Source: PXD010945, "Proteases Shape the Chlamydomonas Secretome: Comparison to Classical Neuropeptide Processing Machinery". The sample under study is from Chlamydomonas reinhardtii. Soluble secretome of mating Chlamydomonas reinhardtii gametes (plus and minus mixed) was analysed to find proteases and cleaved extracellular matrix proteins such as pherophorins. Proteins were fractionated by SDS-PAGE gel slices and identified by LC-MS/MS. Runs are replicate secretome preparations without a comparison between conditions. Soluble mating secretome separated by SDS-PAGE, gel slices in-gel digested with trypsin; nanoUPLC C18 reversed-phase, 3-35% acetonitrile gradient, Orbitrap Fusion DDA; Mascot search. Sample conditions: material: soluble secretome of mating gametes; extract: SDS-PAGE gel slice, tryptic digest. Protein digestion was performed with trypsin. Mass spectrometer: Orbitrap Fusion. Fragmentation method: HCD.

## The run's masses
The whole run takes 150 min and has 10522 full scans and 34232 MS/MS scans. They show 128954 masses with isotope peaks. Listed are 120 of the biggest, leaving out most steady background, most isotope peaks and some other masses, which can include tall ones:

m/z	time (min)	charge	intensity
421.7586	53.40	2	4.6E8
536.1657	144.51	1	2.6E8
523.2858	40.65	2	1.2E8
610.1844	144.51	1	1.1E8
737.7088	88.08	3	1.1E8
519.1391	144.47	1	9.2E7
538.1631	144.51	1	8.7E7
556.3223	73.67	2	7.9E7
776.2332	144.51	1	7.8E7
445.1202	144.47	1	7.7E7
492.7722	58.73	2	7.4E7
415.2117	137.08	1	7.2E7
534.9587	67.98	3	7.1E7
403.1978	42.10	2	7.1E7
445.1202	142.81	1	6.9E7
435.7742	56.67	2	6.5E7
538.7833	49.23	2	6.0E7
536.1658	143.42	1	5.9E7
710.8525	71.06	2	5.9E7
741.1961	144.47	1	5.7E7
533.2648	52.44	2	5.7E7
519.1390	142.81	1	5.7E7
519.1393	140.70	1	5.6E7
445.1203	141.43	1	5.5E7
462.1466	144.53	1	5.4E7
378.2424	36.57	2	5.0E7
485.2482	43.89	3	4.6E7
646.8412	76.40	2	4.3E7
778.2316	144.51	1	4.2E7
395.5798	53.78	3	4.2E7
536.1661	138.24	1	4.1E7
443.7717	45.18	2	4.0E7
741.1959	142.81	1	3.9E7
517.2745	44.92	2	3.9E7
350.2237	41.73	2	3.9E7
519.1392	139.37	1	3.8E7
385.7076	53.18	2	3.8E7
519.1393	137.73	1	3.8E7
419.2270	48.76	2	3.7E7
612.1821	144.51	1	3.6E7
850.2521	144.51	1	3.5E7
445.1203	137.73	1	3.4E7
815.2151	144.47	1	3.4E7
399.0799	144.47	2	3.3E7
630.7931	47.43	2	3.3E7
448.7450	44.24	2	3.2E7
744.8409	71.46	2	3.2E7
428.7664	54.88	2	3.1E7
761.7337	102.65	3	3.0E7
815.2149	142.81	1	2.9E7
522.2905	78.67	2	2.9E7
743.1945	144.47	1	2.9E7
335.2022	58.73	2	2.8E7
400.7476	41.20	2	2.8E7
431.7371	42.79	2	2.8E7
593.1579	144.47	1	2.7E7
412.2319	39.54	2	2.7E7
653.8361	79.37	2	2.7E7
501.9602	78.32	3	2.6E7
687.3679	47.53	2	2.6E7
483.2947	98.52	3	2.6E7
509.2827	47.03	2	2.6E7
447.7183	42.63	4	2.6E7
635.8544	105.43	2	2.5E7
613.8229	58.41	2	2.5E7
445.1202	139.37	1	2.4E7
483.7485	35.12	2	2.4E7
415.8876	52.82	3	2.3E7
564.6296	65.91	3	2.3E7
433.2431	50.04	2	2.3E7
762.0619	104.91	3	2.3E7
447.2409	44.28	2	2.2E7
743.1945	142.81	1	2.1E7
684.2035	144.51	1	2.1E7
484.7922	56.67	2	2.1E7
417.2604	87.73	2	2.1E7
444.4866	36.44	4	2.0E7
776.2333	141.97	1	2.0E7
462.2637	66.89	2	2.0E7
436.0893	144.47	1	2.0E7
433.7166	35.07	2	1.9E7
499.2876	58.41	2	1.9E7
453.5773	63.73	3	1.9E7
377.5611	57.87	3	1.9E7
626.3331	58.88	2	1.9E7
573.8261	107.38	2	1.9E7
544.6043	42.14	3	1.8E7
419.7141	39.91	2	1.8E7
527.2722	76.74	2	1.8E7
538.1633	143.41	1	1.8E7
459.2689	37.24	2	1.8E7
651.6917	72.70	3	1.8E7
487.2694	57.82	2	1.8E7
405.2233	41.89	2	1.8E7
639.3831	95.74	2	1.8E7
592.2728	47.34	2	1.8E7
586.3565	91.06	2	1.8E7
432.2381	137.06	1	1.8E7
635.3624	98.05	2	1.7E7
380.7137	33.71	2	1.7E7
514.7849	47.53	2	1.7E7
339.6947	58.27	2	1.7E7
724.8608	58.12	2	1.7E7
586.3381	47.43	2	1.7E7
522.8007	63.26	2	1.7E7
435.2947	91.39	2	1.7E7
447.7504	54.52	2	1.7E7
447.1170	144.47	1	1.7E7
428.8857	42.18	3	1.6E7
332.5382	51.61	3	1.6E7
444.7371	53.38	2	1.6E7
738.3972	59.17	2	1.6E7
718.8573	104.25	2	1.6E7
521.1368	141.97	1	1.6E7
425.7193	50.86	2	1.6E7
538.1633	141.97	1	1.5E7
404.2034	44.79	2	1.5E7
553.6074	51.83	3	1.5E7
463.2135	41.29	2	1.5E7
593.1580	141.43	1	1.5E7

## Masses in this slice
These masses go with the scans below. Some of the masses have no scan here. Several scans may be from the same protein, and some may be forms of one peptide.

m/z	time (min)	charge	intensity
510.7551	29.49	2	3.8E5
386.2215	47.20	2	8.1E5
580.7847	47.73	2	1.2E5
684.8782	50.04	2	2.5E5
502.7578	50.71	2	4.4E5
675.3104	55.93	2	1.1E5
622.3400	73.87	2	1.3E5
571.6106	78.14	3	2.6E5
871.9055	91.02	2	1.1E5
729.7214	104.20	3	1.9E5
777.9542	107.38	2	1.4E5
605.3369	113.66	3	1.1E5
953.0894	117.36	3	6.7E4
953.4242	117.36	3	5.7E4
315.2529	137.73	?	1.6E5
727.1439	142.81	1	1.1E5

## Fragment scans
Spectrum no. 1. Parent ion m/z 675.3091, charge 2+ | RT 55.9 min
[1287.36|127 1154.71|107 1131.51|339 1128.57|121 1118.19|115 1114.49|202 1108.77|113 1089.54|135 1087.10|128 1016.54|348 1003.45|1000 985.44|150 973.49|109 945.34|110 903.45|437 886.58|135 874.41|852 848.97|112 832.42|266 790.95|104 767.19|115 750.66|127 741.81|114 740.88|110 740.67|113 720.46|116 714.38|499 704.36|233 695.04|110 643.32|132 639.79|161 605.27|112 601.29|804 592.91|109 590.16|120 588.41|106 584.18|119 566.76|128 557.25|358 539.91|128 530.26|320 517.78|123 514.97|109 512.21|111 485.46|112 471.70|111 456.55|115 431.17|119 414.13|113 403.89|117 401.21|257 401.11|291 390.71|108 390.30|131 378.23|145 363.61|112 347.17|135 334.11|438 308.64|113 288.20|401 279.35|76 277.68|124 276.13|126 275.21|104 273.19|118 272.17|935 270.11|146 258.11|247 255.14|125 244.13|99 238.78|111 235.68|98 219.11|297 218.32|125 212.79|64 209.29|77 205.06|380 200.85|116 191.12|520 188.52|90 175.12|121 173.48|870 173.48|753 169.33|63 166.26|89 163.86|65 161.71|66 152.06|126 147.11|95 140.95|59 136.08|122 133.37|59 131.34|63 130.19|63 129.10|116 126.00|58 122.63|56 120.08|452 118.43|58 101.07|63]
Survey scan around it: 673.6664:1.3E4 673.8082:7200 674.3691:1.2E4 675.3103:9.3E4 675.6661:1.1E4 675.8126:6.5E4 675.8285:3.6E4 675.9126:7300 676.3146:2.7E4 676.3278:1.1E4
Explained peaks:
175.12: y1 +R
272.17: y2 +P
401.21: y3 +E
530.26: y4 +E
601.29: y5 +A
714.38: y6 +L
874.41: y7 +C[+57.0215]
1003.45: y8 +E
1131.51: y9 +Q
639.79: y10^2 +F
219.11: b2 +AF
347.17: b3 +Q
255.14: y2-NH3
985.44: y8-H2O
1114.49: y9-NH3
557.25: y9-H2O^2
191.12: a2
101.07: immonium Q
120.08: immonium F
Match: AFQEC[+57.0215]LAEEPR
Match confidence: 0.99
Close rivals: none close
Another precursor seems to contribute: M[+15.9949]GELAQTAEDIR [z=2] - b2 205.06, y2 288.20, b3 334.11, y6 704.36, y7 832.42, y8 903.45, y9 1016.54

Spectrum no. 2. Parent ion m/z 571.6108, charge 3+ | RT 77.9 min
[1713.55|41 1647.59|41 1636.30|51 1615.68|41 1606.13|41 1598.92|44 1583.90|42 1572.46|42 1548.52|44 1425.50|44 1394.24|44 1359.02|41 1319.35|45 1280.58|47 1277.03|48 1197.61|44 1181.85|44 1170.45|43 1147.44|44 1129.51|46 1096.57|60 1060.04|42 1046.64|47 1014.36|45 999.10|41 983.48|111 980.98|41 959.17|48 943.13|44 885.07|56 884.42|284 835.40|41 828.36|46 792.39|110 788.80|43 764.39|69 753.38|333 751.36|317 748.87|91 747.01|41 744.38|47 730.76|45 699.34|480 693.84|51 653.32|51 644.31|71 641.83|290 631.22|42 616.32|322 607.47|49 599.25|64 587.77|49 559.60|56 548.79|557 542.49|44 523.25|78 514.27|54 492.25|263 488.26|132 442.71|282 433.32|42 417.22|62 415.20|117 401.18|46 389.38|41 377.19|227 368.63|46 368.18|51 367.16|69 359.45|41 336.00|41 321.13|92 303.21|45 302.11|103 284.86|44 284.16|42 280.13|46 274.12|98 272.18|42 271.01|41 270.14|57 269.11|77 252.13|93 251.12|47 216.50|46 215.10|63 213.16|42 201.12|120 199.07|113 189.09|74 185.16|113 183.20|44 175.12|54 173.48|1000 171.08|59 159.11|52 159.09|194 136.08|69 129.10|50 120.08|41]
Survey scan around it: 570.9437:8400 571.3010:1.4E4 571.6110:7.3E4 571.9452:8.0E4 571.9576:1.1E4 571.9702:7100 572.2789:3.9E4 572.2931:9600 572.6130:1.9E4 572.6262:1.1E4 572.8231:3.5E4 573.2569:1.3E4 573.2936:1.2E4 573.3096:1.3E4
Explained peaks:
175.12: y1 +R
417.22: y3 +NQ
488.26: y4 +A
616.32: y5 +Q
753.38: y6 +H
377.19: y6^2
884.42: y7 +M
442.71: y7^2
983.48: y8 +V
492.25: y8^2
1096.57: y9 +L
548.79: y9^2
641.83: y10^2 +W
699.34: y11^2 +D
748.87: y12^2 +V
792.39: y13^2 +S
199.07: b2-H2O
599.25: b5-H2O
189.09: a2
185.16: internal LV-CO
213.16: internal LV
215.10: internal VD
269.11: internal MH
274.12: internal DW-CO
302.11: internal DW
368.18: internal VMH
401.18: internal VDW
415.20: internal DWL
514.27: internal VDWL
159.09: immonium W
Match: ESVDWLVMHQANQR
Match confidence: 0.99
Close rivals: none close

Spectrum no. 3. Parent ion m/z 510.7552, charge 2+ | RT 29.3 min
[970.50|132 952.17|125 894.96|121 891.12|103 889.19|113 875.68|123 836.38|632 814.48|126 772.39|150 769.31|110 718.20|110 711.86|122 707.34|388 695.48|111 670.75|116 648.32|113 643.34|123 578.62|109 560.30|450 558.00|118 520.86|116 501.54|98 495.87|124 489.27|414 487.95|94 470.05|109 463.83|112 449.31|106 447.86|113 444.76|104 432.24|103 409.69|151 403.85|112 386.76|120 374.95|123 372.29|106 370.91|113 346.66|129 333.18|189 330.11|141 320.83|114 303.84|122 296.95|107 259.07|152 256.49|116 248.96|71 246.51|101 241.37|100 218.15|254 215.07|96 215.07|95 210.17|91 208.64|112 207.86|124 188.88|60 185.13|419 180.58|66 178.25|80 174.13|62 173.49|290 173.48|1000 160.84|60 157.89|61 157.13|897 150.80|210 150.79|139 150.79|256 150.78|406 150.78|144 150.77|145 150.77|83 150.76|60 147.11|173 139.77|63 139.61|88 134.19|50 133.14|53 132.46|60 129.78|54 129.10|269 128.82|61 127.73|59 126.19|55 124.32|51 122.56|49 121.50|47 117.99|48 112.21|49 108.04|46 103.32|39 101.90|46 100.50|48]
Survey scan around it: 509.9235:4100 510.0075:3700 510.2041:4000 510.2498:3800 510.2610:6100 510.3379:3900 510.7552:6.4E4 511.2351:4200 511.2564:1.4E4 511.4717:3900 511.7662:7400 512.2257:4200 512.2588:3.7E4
Explained peaks:
147.11: y1 +K
218.15: y2 +A
333.18: y3 +D
432.24: y4 +V
489.27: y5 +G
560.30: y6 +A
707.34: y7 +M[+15.9949]
836.38: y8 +E
185.13: b2 +AL
129.10: y1-H2O
643.34: y7-CH4SO
772.39: y8-CH4SO
409.69: y8-H2O^2
157.13: a2
Match: ALEM[+15.9949]AGVDAK
Match confidence: 0.99
Close rivals: none close

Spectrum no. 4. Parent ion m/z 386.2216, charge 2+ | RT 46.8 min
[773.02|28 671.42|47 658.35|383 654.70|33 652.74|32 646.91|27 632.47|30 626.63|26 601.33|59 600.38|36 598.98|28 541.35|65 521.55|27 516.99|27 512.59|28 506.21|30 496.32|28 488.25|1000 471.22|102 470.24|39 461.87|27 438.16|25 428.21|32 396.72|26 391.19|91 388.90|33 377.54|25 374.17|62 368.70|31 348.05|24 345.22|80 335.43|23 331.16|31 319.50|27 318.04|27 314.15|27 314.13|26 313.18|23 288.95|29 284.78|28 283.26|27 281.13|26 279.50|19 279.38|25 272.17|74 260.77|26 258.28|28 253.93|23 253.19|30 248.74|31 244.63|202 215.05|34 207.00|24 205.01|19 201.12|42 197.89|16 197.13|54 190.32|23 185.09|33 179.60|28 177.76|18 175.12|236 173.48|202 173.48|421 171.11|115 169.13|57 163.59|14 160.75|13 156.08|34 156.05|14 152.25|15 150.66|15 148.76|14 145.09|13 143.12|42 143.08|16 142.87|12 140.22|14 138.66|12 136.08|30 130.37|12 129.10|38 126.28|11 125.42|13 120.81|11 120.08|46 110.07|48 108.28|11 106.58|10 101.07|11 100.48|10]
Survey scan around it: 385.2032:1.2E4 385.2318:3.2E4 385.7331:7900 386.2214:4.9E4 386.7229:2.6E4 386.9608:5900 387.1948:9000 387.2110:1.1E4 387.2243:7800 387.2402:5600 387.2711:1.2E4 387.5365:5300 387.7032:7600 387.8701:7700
Explained peaks:
175.12: y1 +R
391.19: y3 +SE
488.25: y4 +P
244.63: y4^2
601.33: y5 +L
658.35: y6 +G
171.11: b2 +LG
374.17: y3-NH3
470.24: y4-H2O
471.22: y4-NH3
143.12: a2
185.09: internal PS
314.13: internal PSE
Match: LGLPSER
Match confidence: 0.95
Close rivals: none close

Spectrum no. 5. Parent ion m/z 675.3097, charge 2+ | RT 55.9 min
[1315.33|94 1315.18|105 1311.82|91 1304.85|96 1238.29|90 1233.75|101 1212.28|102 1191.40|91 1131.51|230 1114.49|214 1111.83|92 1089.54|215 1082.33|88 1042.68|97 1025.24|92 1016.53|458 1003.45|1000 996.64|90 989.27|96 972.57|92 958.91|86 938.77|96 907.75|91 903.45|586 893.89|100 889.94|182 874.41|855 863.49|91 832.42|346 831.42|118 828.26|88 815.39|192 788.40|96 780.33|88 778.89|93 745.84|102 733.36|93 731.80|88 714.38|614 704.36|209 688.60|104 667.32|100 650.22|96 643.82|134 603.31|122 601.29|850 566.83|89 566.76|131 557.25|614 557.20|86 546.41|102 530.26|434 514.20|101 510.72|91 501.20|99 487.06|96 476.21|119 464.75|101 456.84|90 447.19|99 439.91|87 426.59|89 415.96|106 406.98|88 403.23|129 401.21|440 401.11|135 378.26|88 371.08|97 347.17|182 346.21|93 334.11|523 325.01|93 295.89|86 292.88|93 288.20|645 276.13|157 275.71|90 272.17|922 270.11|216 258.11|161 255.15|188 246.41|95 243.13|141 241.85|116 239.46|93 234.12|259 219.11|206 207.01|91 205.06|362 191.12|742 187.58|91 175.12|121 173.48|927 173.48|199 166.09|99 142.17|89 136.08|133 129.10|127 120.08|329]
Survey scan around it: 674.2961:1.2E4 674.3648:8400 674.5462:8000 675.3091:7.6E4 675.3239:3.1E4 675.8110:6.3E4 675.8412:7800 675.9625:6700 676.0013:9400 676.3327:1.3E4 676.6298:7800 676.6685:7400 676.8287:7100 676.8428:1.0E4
Same precursor as scan 1 and at about the same time. Recurring here: that scan's y2, y3, y4, y5, y6, y7, y8 and y9.
Explained peaks:
175.12: y1 +R
272.17: y2 +P
401.21: y3 +E
530.26: y4 +E
601.29: y5 +A
714.38: y6 +L
874.41: y7 +C[+57.0215]
1003.45: y8 +E
1131.51: y9 +Q
219.11: b2 +AF
347.17: b3 +Q
476.21: b4 +E
255.15: y2-NH3
1114.49: y9-NH3
557.25: y9-H2O^2
191.12: a2
120.08: immonium F
Match: AFQEC[+57.0215]LAEEPR
Match confidence: 0.99
Close rivals: none close
Another precursor seems to contribute: M[+15.9949]GELAQTAEDIR [z=2] - b2 205.06, y2 288.20, b3 334.11, y3 403.23, b4 447.19, y5 603.31, y6 704.36, y7 832.42, y8 903.45, y9 1016.53

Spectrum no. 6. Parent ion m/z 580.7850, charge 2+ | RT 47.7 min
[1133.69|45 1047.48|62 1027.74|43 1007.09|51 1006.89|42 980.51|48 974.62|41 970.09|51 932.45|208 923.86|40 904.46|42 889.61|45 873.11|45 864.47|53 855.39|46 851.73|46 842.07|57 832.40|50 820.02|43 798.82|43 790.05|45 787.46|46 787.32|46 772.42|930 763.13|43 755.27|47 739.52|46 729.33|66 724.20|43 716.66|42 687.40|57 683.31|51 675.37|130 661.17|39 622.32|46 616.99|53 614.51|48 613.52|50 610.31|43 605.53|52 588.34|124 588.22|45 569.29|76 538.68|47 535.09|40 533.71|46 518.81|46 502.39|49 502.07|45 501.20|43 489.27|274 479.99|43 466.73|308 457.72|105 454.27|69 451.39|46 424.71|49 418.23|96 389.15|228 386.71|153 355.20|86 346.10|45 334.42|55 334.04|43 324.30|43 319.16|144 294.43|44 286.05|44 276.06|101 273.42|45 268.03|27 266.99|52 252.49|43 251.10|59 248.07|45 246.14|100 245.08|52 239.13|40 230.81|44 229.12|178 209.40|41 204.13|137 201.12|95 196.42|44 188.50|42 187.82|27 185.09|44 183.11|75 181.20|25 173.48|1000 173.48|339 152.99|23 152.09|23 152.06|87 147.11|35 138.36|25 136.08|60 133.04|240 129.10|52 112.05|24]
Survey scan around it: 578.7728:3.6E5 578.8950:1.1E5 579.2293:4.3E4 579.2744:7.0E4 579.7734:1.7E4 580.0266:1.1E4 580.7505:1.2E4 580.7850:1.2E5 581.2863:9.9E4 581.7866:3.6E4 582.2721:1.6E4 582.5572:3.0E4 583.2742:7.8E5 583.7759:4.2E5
Explained peaks:
147.11: y1 +K
204.13: y2 +G
319.16: y3 +D
418.23: y4 +V
489.27: y5 +A
588.34: y6 +V
675.37: y7 +S
772.42: y8 +P
386.71: y8^2
932.45: y9 +C[+57.0215]
466.73: y9^2
1047.48: y10 +D
229.12: b2 +LD
389.15: b3 +C[+57.0215]
129.10: y1-H2O
457.72: y9-H2O^2
201.12: a2
355.20: internal PSVA
454.27: internal PSVAV
569.29: internal PSVAVD
133.04: immonium C(cam)
Match: LDC[+57.0215]PSVAVDGK
Match confidence: 0.99
Close rivals: none close

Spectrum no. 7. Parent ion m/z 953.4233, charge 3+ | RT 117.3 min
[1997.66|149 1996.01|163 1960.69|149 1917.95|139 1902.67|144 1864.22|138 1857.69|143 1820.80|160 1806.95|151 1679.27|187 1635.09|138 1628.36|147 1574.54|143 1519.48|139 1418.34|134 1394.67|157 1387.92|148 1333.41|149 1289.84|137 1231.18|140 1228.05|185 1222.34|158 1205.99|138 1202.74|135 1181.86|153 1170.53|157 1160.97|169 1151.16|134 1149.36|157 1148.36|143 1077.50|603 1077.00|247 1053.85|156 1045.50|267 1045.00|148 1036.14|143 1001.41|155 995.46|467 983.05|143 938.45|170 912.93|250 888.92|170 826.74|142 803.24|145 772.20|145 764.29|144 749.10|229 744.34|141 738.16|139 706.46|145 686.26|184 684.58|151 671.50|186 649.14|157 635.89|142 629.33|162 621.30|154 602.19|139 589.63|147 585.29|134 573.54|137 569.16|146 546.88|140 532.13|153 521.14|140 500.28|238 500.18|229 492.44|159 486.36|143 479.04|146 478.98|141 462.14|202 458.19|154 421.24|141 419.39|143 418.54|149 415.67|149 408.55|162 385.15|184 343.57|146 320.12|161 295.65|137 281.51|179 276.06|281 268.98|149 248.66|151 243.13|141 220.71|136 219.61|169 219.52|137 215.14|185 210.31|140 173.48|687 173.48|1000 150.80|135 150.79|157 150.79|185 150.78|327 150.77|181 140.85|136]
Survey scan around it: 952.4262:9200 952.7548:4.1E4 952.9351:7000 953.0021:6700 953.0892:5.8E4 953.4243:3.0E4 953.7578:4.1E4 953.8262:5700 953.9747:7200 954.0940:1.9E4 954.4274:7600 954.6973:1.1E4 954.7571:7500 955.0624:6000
Explained peaks:
500.28: y4
629.33: y5 +E
995.46: y17^2
1077.00: y18^2 +Y
243.13: b2 +EL
1045.00: y18-CH4SO^2
385.15: b3-H2O
500.18: b4-H2O
686.26: b5-H2O
215.14: a2
1045.50: y18-CH4SO^2 isotope
1077.50: y18^2 isotope
Match: ELC[+57.0215]DWYDGETLFSVLDHM[+15.9949]EPVER at M+2
Match confidence: 0.60
Close rivals: none close

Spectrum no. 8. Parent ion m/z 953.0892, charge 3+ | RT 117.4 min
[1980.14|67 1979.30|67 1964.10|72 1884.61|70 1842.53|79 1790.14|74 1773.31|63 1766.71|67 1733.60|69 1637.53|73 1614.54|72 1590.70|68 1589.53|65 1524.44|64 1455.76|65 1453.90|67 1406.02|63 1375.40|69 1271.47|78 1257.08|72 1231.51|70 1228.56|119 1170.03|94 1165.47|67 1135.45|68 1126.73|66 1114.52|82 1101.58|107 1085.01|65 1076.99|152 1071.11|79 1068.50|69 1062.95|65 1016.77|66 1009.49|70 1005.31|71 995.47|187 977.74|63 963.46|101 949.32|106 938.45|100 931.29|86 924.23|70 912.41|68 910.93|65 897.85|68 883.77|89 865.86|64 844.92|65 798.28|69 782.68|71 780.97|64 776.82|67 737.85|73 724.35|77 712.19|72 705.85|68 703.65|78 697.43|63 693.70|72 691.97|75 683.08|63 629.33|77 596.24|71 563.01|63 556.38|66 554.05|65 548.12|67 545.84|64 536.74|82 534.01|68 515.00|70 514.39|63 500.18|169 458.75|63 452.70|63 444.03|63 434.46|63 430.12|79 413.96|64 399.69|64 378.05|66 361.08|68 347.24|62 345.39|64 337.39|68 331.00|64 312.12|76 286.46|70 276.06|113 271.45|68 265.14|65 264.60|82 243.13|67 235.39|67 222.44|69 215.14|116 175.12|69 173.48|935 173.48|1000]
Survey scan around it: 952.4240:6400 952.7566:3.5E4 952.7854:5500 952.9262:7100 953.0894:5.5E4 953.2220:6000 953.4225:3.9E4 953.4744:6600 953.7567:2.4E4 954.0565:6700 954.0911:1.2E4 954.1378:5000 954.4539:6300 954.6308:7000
Explained peaks:
175.12: y1 +R
629.33: y5
737.85: y12^2
844.92: y14^2 +TL
995.47: y17^2 +DGE
1076.99: y18^2 +Y
1170.03: y19^2 +W
243.13: b2 +EL
705.85: y12-CH4SO^2
963.46: y17-CH4SO^2
500.18: b4-H2O
215.14: a2
Match: ELC[+57.0215]DWYDGETLFSVLDHM[+15.9949]EPVER at M+1
Match confidence: 0.90
Close rivals: none close

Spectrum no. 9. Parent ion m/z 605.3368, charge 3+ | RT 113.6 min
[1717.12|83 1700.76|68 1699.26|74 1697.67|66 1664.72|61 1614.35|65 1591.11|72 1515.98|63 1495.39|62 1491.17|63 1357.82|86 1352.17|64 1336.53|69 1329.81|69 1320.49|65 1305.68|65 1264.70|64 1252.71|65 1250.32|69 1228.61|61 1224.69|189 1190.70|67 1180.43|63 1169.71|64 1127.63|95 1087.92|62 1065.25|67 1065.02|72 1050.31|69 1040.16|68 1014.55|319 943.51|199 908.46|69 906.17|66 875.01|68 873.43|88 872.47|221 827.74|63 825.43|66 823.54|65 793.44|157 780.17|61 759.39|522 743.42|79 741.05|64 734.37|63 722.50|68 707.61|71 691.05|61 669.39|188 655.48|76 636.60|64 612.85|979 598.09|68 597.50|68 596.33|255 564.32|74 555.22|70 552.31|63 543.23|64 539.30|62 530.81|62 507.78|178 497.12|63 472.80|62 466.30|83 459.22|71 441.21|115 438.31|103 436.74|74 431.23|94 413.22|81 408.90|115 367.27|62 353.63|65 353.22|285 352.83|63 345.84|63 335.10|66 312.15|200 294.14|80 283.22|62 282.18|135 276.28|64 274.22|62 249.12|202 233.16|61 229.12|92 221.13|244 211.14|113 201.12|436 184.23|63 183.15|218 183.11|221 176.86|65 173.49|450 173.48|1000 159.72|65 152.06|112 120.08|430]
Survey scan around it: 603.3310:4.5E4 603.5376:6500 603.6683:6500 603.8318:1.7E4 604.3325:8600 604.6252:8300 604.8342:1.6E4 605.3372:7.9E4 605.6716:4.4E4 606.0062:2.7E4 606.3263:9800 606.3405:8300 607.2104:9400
Explained peaks:
539.30: y4
596.33: y5 +G
759.39: y6 +Y
872.47: y7 +L
436.74: y7^2
943.51: y8 +A
1014.55: y9 +A
507.78: y9^2
1127.63: y10 +L
564.32: y10^2
1224.69: y11 +P
612.85: y11^2
669.39: y12^2 +L
793.44: y14^2 +TF
229.12: b2 +EV
312.15: b3-H2O
459.22: b4-H2O
201.12: a2
282.18: internal PLA
353.22: internal PLAA
466.30: internal PLAAL
120.08: immonium F
Match: EVTFLPLAALYGHNIR
Match confidence: 0.99
Close rivals: none close

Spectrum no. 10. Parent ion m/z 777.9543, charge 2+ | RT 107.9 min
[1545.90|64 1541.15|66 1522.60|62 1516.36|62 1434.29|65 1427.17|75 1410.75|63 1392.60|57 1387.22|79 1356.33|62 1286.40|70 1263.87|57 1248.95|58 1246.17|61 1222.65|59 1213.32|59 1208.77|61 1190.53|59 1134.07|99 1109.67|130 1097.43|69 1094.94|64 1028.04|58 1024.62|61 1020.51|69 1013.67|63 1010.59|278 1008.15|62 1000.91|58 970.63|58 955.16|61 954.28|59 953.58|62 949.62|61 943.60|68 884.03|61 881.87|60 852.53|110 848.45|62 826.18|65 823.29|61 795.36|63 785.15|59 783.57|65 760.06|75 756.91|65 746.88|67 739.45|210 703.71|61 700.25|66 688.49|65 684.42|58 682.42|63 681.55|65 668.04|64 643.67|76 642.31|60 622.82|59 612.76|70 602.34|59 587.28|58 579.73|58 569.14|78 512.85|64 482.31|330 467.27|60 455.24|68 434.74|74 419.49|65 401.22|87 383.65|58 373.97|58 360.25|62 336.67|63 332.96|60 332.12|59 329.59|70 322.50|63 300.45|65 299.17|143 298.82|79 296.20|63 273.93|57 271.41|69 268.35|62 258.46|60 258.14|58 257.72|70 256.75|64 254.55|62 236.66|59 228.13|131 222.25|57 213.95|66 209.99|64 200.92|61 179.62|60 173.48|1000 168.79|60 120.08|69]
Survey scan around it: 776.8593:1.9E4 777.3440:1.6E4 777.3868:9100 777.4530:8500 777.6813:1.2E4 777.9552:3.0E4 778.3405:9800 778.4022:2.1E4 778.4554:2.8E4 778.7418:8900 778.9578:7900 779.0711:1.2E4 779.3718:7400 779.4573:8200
Explained peaks:
482.31: y4
682.42: y6 +SI
739.45: y7 +G
852.53: y8 +I
953.58: y9 +T
1010.59: y10 +G
1109.67: y11 +V
228.13: b2 +LN
299.17: b3 +A
120.08: immonium F
Match: LNAFVGTIGSIPPLR
Match confidence: 0.99
Close rivals: none close

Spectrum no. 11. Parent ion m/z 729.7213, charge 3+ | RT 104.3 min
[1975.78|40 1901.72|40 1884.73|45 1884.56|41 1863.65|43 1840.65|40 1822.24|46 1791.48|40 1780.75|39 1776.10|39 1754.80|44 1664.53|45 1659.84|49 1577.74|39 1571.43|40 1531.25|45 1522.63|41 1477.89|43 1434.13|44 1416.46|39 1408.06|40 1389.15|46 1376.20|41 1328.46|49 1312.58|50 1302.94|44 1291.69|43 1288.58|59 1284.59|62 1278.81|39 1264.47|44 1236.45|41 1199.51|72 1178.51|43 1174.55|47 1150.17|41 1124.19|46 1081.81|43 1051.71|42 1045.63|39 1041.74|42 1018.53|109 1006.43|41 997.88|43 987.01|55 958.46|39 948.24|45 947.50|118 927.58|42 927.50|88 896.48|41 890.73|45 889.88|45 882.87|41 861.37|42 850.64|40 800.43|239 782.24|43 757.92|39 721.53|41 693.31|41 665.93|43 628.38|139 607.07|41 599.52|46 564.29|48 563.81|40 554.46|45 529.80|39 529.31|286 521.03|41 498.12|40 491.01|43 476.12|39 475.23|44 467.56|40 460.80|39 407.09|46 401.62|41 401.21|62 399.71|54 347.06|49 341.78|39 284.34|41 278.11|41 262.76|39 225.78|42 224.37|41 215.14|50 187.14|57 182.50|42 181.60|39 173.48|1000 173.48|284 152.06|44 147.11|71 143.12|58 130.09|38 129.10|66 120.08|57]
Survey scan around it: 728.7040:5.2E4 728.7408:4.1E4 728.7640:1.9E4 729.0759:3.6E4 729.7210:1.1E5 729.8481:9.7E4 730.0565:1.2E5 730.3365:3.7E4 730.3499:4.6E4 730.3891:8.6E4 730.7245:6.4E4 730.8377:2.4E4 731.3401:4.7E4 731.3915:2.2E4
Explained peaks:
529.31: y5
628.38: y6 +V
800.43: y8 +GD
947.50: y9 +F
1018.53: y10 +A
987.01: y18^2
215.14: b2 +IT
927.50: b8
187.14: a2
120.08: immonium F
Match: ITVDKPIC[+57.0215]IEAFGDVPSLGR
Match confidence: 0.90
Close rivals: none close

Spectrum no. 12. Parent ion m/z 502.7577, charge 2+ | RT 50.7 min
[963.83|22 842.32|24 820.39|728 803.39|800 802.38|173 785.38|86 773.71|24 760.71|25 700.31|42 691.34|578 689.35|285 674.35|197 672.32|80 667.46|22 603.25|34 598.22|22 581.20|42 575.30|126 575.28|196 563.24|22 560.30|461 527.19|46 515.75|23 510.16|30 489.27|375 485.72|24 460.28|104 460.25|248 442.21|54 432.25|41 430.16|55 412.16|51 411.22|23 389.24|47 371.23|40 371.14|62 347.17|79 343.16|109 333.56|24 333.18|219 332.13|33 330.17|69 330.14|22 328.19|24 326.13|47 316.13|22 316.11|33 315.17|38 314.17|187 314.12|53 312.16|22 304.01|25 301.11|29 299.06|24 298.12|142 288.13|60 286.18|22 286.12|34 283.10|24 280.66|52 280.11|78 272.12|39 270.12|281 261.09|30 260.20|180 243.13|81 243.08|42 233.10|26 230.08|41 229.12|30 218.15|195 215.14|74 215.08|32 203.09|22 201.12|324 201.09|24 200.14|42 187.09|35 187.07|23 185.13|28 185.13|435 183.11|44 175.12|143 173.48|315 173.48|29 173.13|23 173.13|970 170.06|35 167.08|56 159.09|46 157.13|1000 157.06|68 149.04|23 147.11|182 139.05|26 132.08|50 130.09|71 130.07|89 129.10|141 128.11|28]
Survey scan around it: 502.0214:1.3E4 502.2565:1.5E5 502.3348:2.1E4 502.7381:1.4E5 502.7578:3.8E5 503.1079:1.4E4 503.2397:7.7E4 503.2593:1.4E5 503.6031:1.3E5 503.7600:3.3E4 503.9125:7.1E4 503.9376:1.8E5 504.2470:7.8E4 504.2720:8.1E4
Relative to scan 3, this peptide measures about 16.00 Da lighter. Recurring here: scan 3's b2, y1, y2, y3, y4, y5 and y6. Moved by the same mass: scan 3's y7 to 691.34, y8 to 820.39.
Explained peaks:
147.11: y1 +K
218.15: y2 +A
333.18: y3 +D
432.25: y4 +V
489.27: y5 +G
560.30: y6 +A
280.66: y6^2
691.34: y7 +M
820.39: y8 +E
185.13: b2 +AL
314.17: b3 +E
129.10: y1-H2O
130.09: y1-NH3
200.14: y2-H2O
201.12: y2-NH3
315.17: y3-H2O
802.38: y8-H2O
157.13: a2
286.18: a3
187.07: internal DA
203.09: internal MA
215.14: internal LE-CO
233.10: internal EM-CO
243.08: internal EM-H2O
243.13: internal LE
261.09: internal EM
272.12: internal GVD
314.12: internal EMA-H2O
332.13: internal EMA
343.16: internal AGVD
Match: ALEMAGVDAK
Match confidence: 0.99
Close rivals: none close

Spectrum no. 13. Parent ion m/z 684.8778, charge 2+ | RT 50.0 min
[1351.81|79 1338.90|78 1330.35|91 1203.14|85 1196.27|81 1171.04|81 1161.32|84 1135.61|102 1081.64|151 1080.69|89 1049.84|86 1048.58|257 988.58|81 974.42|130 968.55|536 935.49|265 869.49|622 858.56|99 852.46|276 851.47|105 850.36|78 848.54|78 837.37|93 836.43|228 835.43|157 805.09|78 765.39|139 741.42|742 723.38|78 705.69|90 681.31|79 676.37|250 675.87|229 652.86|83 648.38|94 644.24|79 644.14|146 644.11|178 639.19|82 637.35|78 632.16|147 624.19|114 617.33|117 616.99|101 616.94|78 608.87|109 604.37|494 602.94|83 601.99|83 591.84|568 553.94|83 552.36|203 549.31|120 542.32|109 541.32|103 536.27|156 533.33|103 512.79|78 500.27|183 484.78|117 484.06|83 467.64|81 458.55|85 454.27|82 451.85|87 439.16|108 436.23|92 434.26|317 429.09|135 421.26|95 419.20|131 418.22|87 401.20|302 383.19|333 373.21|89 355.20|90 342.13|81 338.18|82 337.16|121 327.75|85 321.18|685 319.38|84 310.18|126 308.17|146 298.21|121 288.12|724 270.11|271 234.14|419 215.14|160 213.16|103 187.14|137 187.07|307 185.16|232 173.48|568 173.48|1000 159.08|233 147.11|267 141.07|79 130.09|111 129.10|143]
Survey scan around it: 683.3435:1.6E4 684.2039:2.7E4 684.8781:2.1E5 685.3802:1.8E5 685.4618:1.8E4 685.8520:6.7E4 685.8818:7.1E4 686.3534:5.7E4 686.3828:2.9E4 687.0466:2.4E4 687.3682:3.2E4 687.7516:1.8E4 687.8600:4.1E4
Explained peaks:
147.11: y1 +K
234.14: y2 +S
321.18: y3 +S
434.26: y4 +I
533.33: y5 +V
604.37: y6 +A
741.42: y7 +H
869.49: y8 +Q
968.55: y9 +V
484.78: y9^2
1081.64: y10 +L
541.32: y10^2
591.84: y11^2 +T
187.07: b2 +GE
288.12: b3 +T
401.20: b4 +L
500.27: b5 +V
765.39: b7 +QH
836.43: b8 +A
935.49: b9 +V
1048.58: b10 +I
1135.61: b11 +S
129.10: y1-H2O
130.09: y1-NH3
851.47: y8-H2O
852.46: y8-NH3
270.11: b3-H2O
159.08: a2
373.21: a4
675.87: precursor-H2O^2
676.37: precursor-NH3^2
185.16: internal LV-CO
187.14: internal TL-CO
213.16: internal LV
215.14: internal TL
308.17: internal HAV
337.16: internal QHA
421.26: internal HAVI
436.23: internal VQHA
Match: GETLVQHAVISSK
Match confidence: 0.99
Close rivals: none close
Another precursor seems to contribute: LIAVHADDPEYK [z=2] - b3 298.21, y2 310.18, y4 536.27, b8 835.43, y7 837.37, y8 974.42

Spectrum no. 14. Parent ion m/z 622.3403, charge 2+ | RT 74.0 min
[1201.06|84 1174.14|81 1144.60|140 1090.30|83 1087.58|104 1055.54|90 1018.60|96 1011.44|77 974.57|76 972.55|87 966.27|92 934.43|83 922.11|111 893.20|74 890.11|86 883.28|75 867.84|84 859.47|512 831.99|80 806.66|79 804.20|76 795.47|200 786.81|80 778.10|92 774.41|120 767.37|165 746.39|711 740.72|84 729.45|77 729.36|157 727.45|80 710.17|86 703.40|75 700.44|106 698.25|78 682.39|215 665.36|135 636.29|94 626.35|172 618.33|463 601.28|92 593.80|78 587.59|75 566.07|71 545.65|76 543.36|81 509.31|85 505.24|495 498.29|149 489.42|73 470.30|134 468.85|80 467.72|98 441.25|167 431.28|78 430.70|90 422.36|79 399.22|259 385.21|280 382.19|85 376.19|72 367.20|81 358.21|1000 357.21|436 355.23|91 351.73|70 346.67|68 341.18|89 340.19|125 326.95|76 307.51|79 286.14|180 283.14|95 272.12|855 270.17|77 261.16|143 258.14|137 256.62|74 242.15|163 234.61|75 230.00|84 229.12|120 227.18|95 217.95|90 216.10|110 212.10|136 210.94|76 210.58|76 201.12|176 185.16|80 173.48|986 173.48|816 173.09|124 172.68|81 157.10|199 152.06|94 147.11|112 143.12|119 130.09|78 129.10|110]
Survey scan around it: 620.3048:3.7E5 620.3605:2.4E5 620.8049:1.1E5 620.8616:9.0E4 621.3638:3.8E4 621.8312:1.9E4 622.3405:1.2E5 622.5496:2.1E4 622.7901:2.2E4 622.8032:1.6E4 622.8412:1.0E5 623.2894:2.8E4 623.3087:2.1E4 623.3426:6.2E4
Explained peaks:
147.11: y1 +K
261.16: y2 +N
358.21: y3 +P
505.24: y4 +M[+15.9949]
618.33: y5 +I
746.39: y6 +Q
859.47: y7 +L
972.55: y8 +L
1087.58: y9 +D
1144.60: y10 +G
157.10: b2 +VG
272.12: b3 +D
385.21: b4 +L
498.29: b5 +L
626.35: b6 +Q
130.09: y1-NH3
341.18: y3-NH3
441.25: y4-CH4SO
682.39: y6-CH4SO
729.36: y6-NH3
795.47: y7-CH4SO
367.20: b4-H2O
129.10: a2
357.21: a4
470.30: a5
286.14: internal GDL
355.23: internal LLQ
399.22: internal GDLL
Match: VGDLLQIM[+15.9949]PNK
Match confidence: 0.99
Close rivals: none close

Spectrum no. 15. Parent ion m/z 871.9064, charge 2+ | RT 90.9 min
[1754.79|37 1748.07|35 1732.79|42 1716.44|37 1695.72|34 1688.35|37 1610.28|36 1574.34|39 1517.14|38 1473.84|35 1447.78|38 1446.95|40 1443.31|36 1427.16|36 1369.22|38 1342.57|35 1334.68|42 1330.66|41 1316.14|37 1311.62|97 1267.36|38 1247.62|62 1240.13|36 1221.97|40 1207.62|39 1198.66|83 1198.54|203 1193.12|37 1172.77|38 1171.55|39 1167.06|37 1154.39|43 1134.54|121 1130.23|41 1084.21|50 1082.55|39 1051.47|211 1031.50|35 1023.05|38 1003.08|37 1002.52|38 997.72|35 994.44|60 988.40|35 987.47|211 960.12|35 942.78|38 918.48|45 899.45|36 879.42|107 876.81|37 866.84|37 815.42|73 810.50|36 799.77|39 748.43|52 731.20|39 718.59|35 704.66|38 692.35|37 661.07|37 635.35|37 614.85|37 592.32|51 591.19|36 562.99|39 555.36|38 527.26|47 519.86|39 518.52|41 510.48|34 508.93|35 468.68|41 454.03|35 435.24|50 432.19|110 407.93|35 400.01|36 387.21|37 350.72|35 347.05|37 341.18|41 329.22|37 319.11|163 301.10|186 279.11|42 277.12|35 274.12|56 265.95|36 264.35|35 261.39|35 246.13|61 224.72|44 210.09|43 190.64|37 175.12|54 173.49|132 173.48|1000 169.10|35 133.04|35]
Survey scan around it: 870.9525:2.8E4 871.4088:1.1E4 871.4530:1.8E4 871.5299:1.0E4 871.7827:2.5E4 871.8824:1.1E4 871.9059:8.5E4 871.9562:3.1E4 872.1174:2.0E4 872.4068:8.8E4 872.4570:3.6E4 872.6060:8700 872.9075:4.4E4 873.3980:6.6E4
Explained peaks:
175.12: y1 +R
435.24: y3 +LM[+15.9949]
879.42: y8
994.44: y9 +D
1051.47: y10 +G
1198.54: y11 +F
1311.62: y12 +L
319.11: b3 +GTC[+57.0215]
432.19: b4 +I
692.35: b6 +LF
815.42: y8-CH4SO
987.47: y10-CH4SO
1134.54: y11-CH4SO
1247.62: y12-CH4SO
301.10: b3-H2O
527.26: b5-H2O
387.21: internal C[+57.0215]IL
133.04: immonium C(cam)
Match: GTC[+57.0215]ILFGDGC[+57.0215]GAVLM[+15.9949]R
Match confidence: 0.99
Close rivals: none close

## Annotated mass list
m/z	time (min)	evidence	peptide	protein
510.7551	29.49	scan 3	ALEM[+15.9949]AGVDAK	beta-ketoacyl-[acyl-carrier-protein] synthase III (A0A2K3DTB8)
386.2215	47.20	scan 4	LGLPSER	beta-ketoacyl-[acyl-carrier-protein] synthase III (A0A2K3DTB8)
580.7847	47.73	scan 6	LDC[+57.0215]PSVAVDGK	Tr-type G domain-containing protein (A0A2K3DPW5)
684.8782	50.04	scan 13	GETLVQHAVISSK	beta-ketoacyl-[acyl-carrier-protein] synthase III (A0A2K3DTB8)
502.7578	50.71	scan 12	ALEMAGVDAK	beta-ketoacyl-[acyl-carrier-protein] synthase III (A0A2K3DTB8)
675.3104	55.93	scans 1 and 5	AFQEC[+57.0215]LAEEPR	Tr-type G domain-containing protein (A0A2K3DPW5)
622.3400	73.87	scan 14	VGDLLQIM[+15.9949]PNK	Tr-type G domain-containing protein (A0A2K3DPW5)
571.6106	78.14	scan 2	ESVDWLVMHQANQR	beta-ketoacyl-[acyl-carrier-protein] synthase III (A0A2K3DTB8)
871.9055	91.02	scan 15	GTC[+57.0215]ILFGDGC[+57.0215]GAVLM[+15.9949]R	beta-ketoacyl-[acyl-carrier-protein] synthase III (A0A2K3DTB8)
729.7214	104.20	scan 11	ITVDKPIC[+57.0215]IEAFGDVPSLGR	Tr-type G domain-containing protein (A0A2K3DPW5)
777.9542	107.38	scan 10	LNAFVGTIGSIPPLR	ENTH domain-containing protein (A0A2K3DEC1)
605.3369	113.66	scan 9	EVTFLPLAALYGHNIR	Tr-type G domain-containing protein (A0A2K3DPW5)
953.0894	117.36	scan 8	ELC[+57.0215]DWYDGETLFSVLDHM[+15.9949]EPVER at M+1	Tr-type G domain-containing protein (A0A2K3DPW5)
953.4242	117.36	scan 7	ELC[+57.0215]DWYDGETLFSVLDHM[+15.9949]EPVER at M+2 (uncertain)	Tr-type G domain-containing protein (A0A2K3DPW5), if the peptide is right
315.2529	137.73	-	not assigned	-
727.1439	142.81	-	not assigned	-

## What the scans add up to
- Scans 1, 5, 6, 8, 9, 11 and 14: 6 peptides of Tr-type G domain-containing protein (CHLRE_06g284750v5, A0A2K3DPW5). These scans cover residues 131-141, 291-301, 328-343, 349-371, 403-413 and 533-552 of its 574 residues. Scan 7 may belong here too.
- Scans 2, 3, 4, 12, 13 and 15: 5 peptides of beta-ketoacyl-[acyl-carrier-protein] synthase III (CHLRE_04g216950v5, A0A2K3DTB8). These scans cover residues 90-102, 104-113, 193-208, 292-305 and 314-320 of its 374 residues.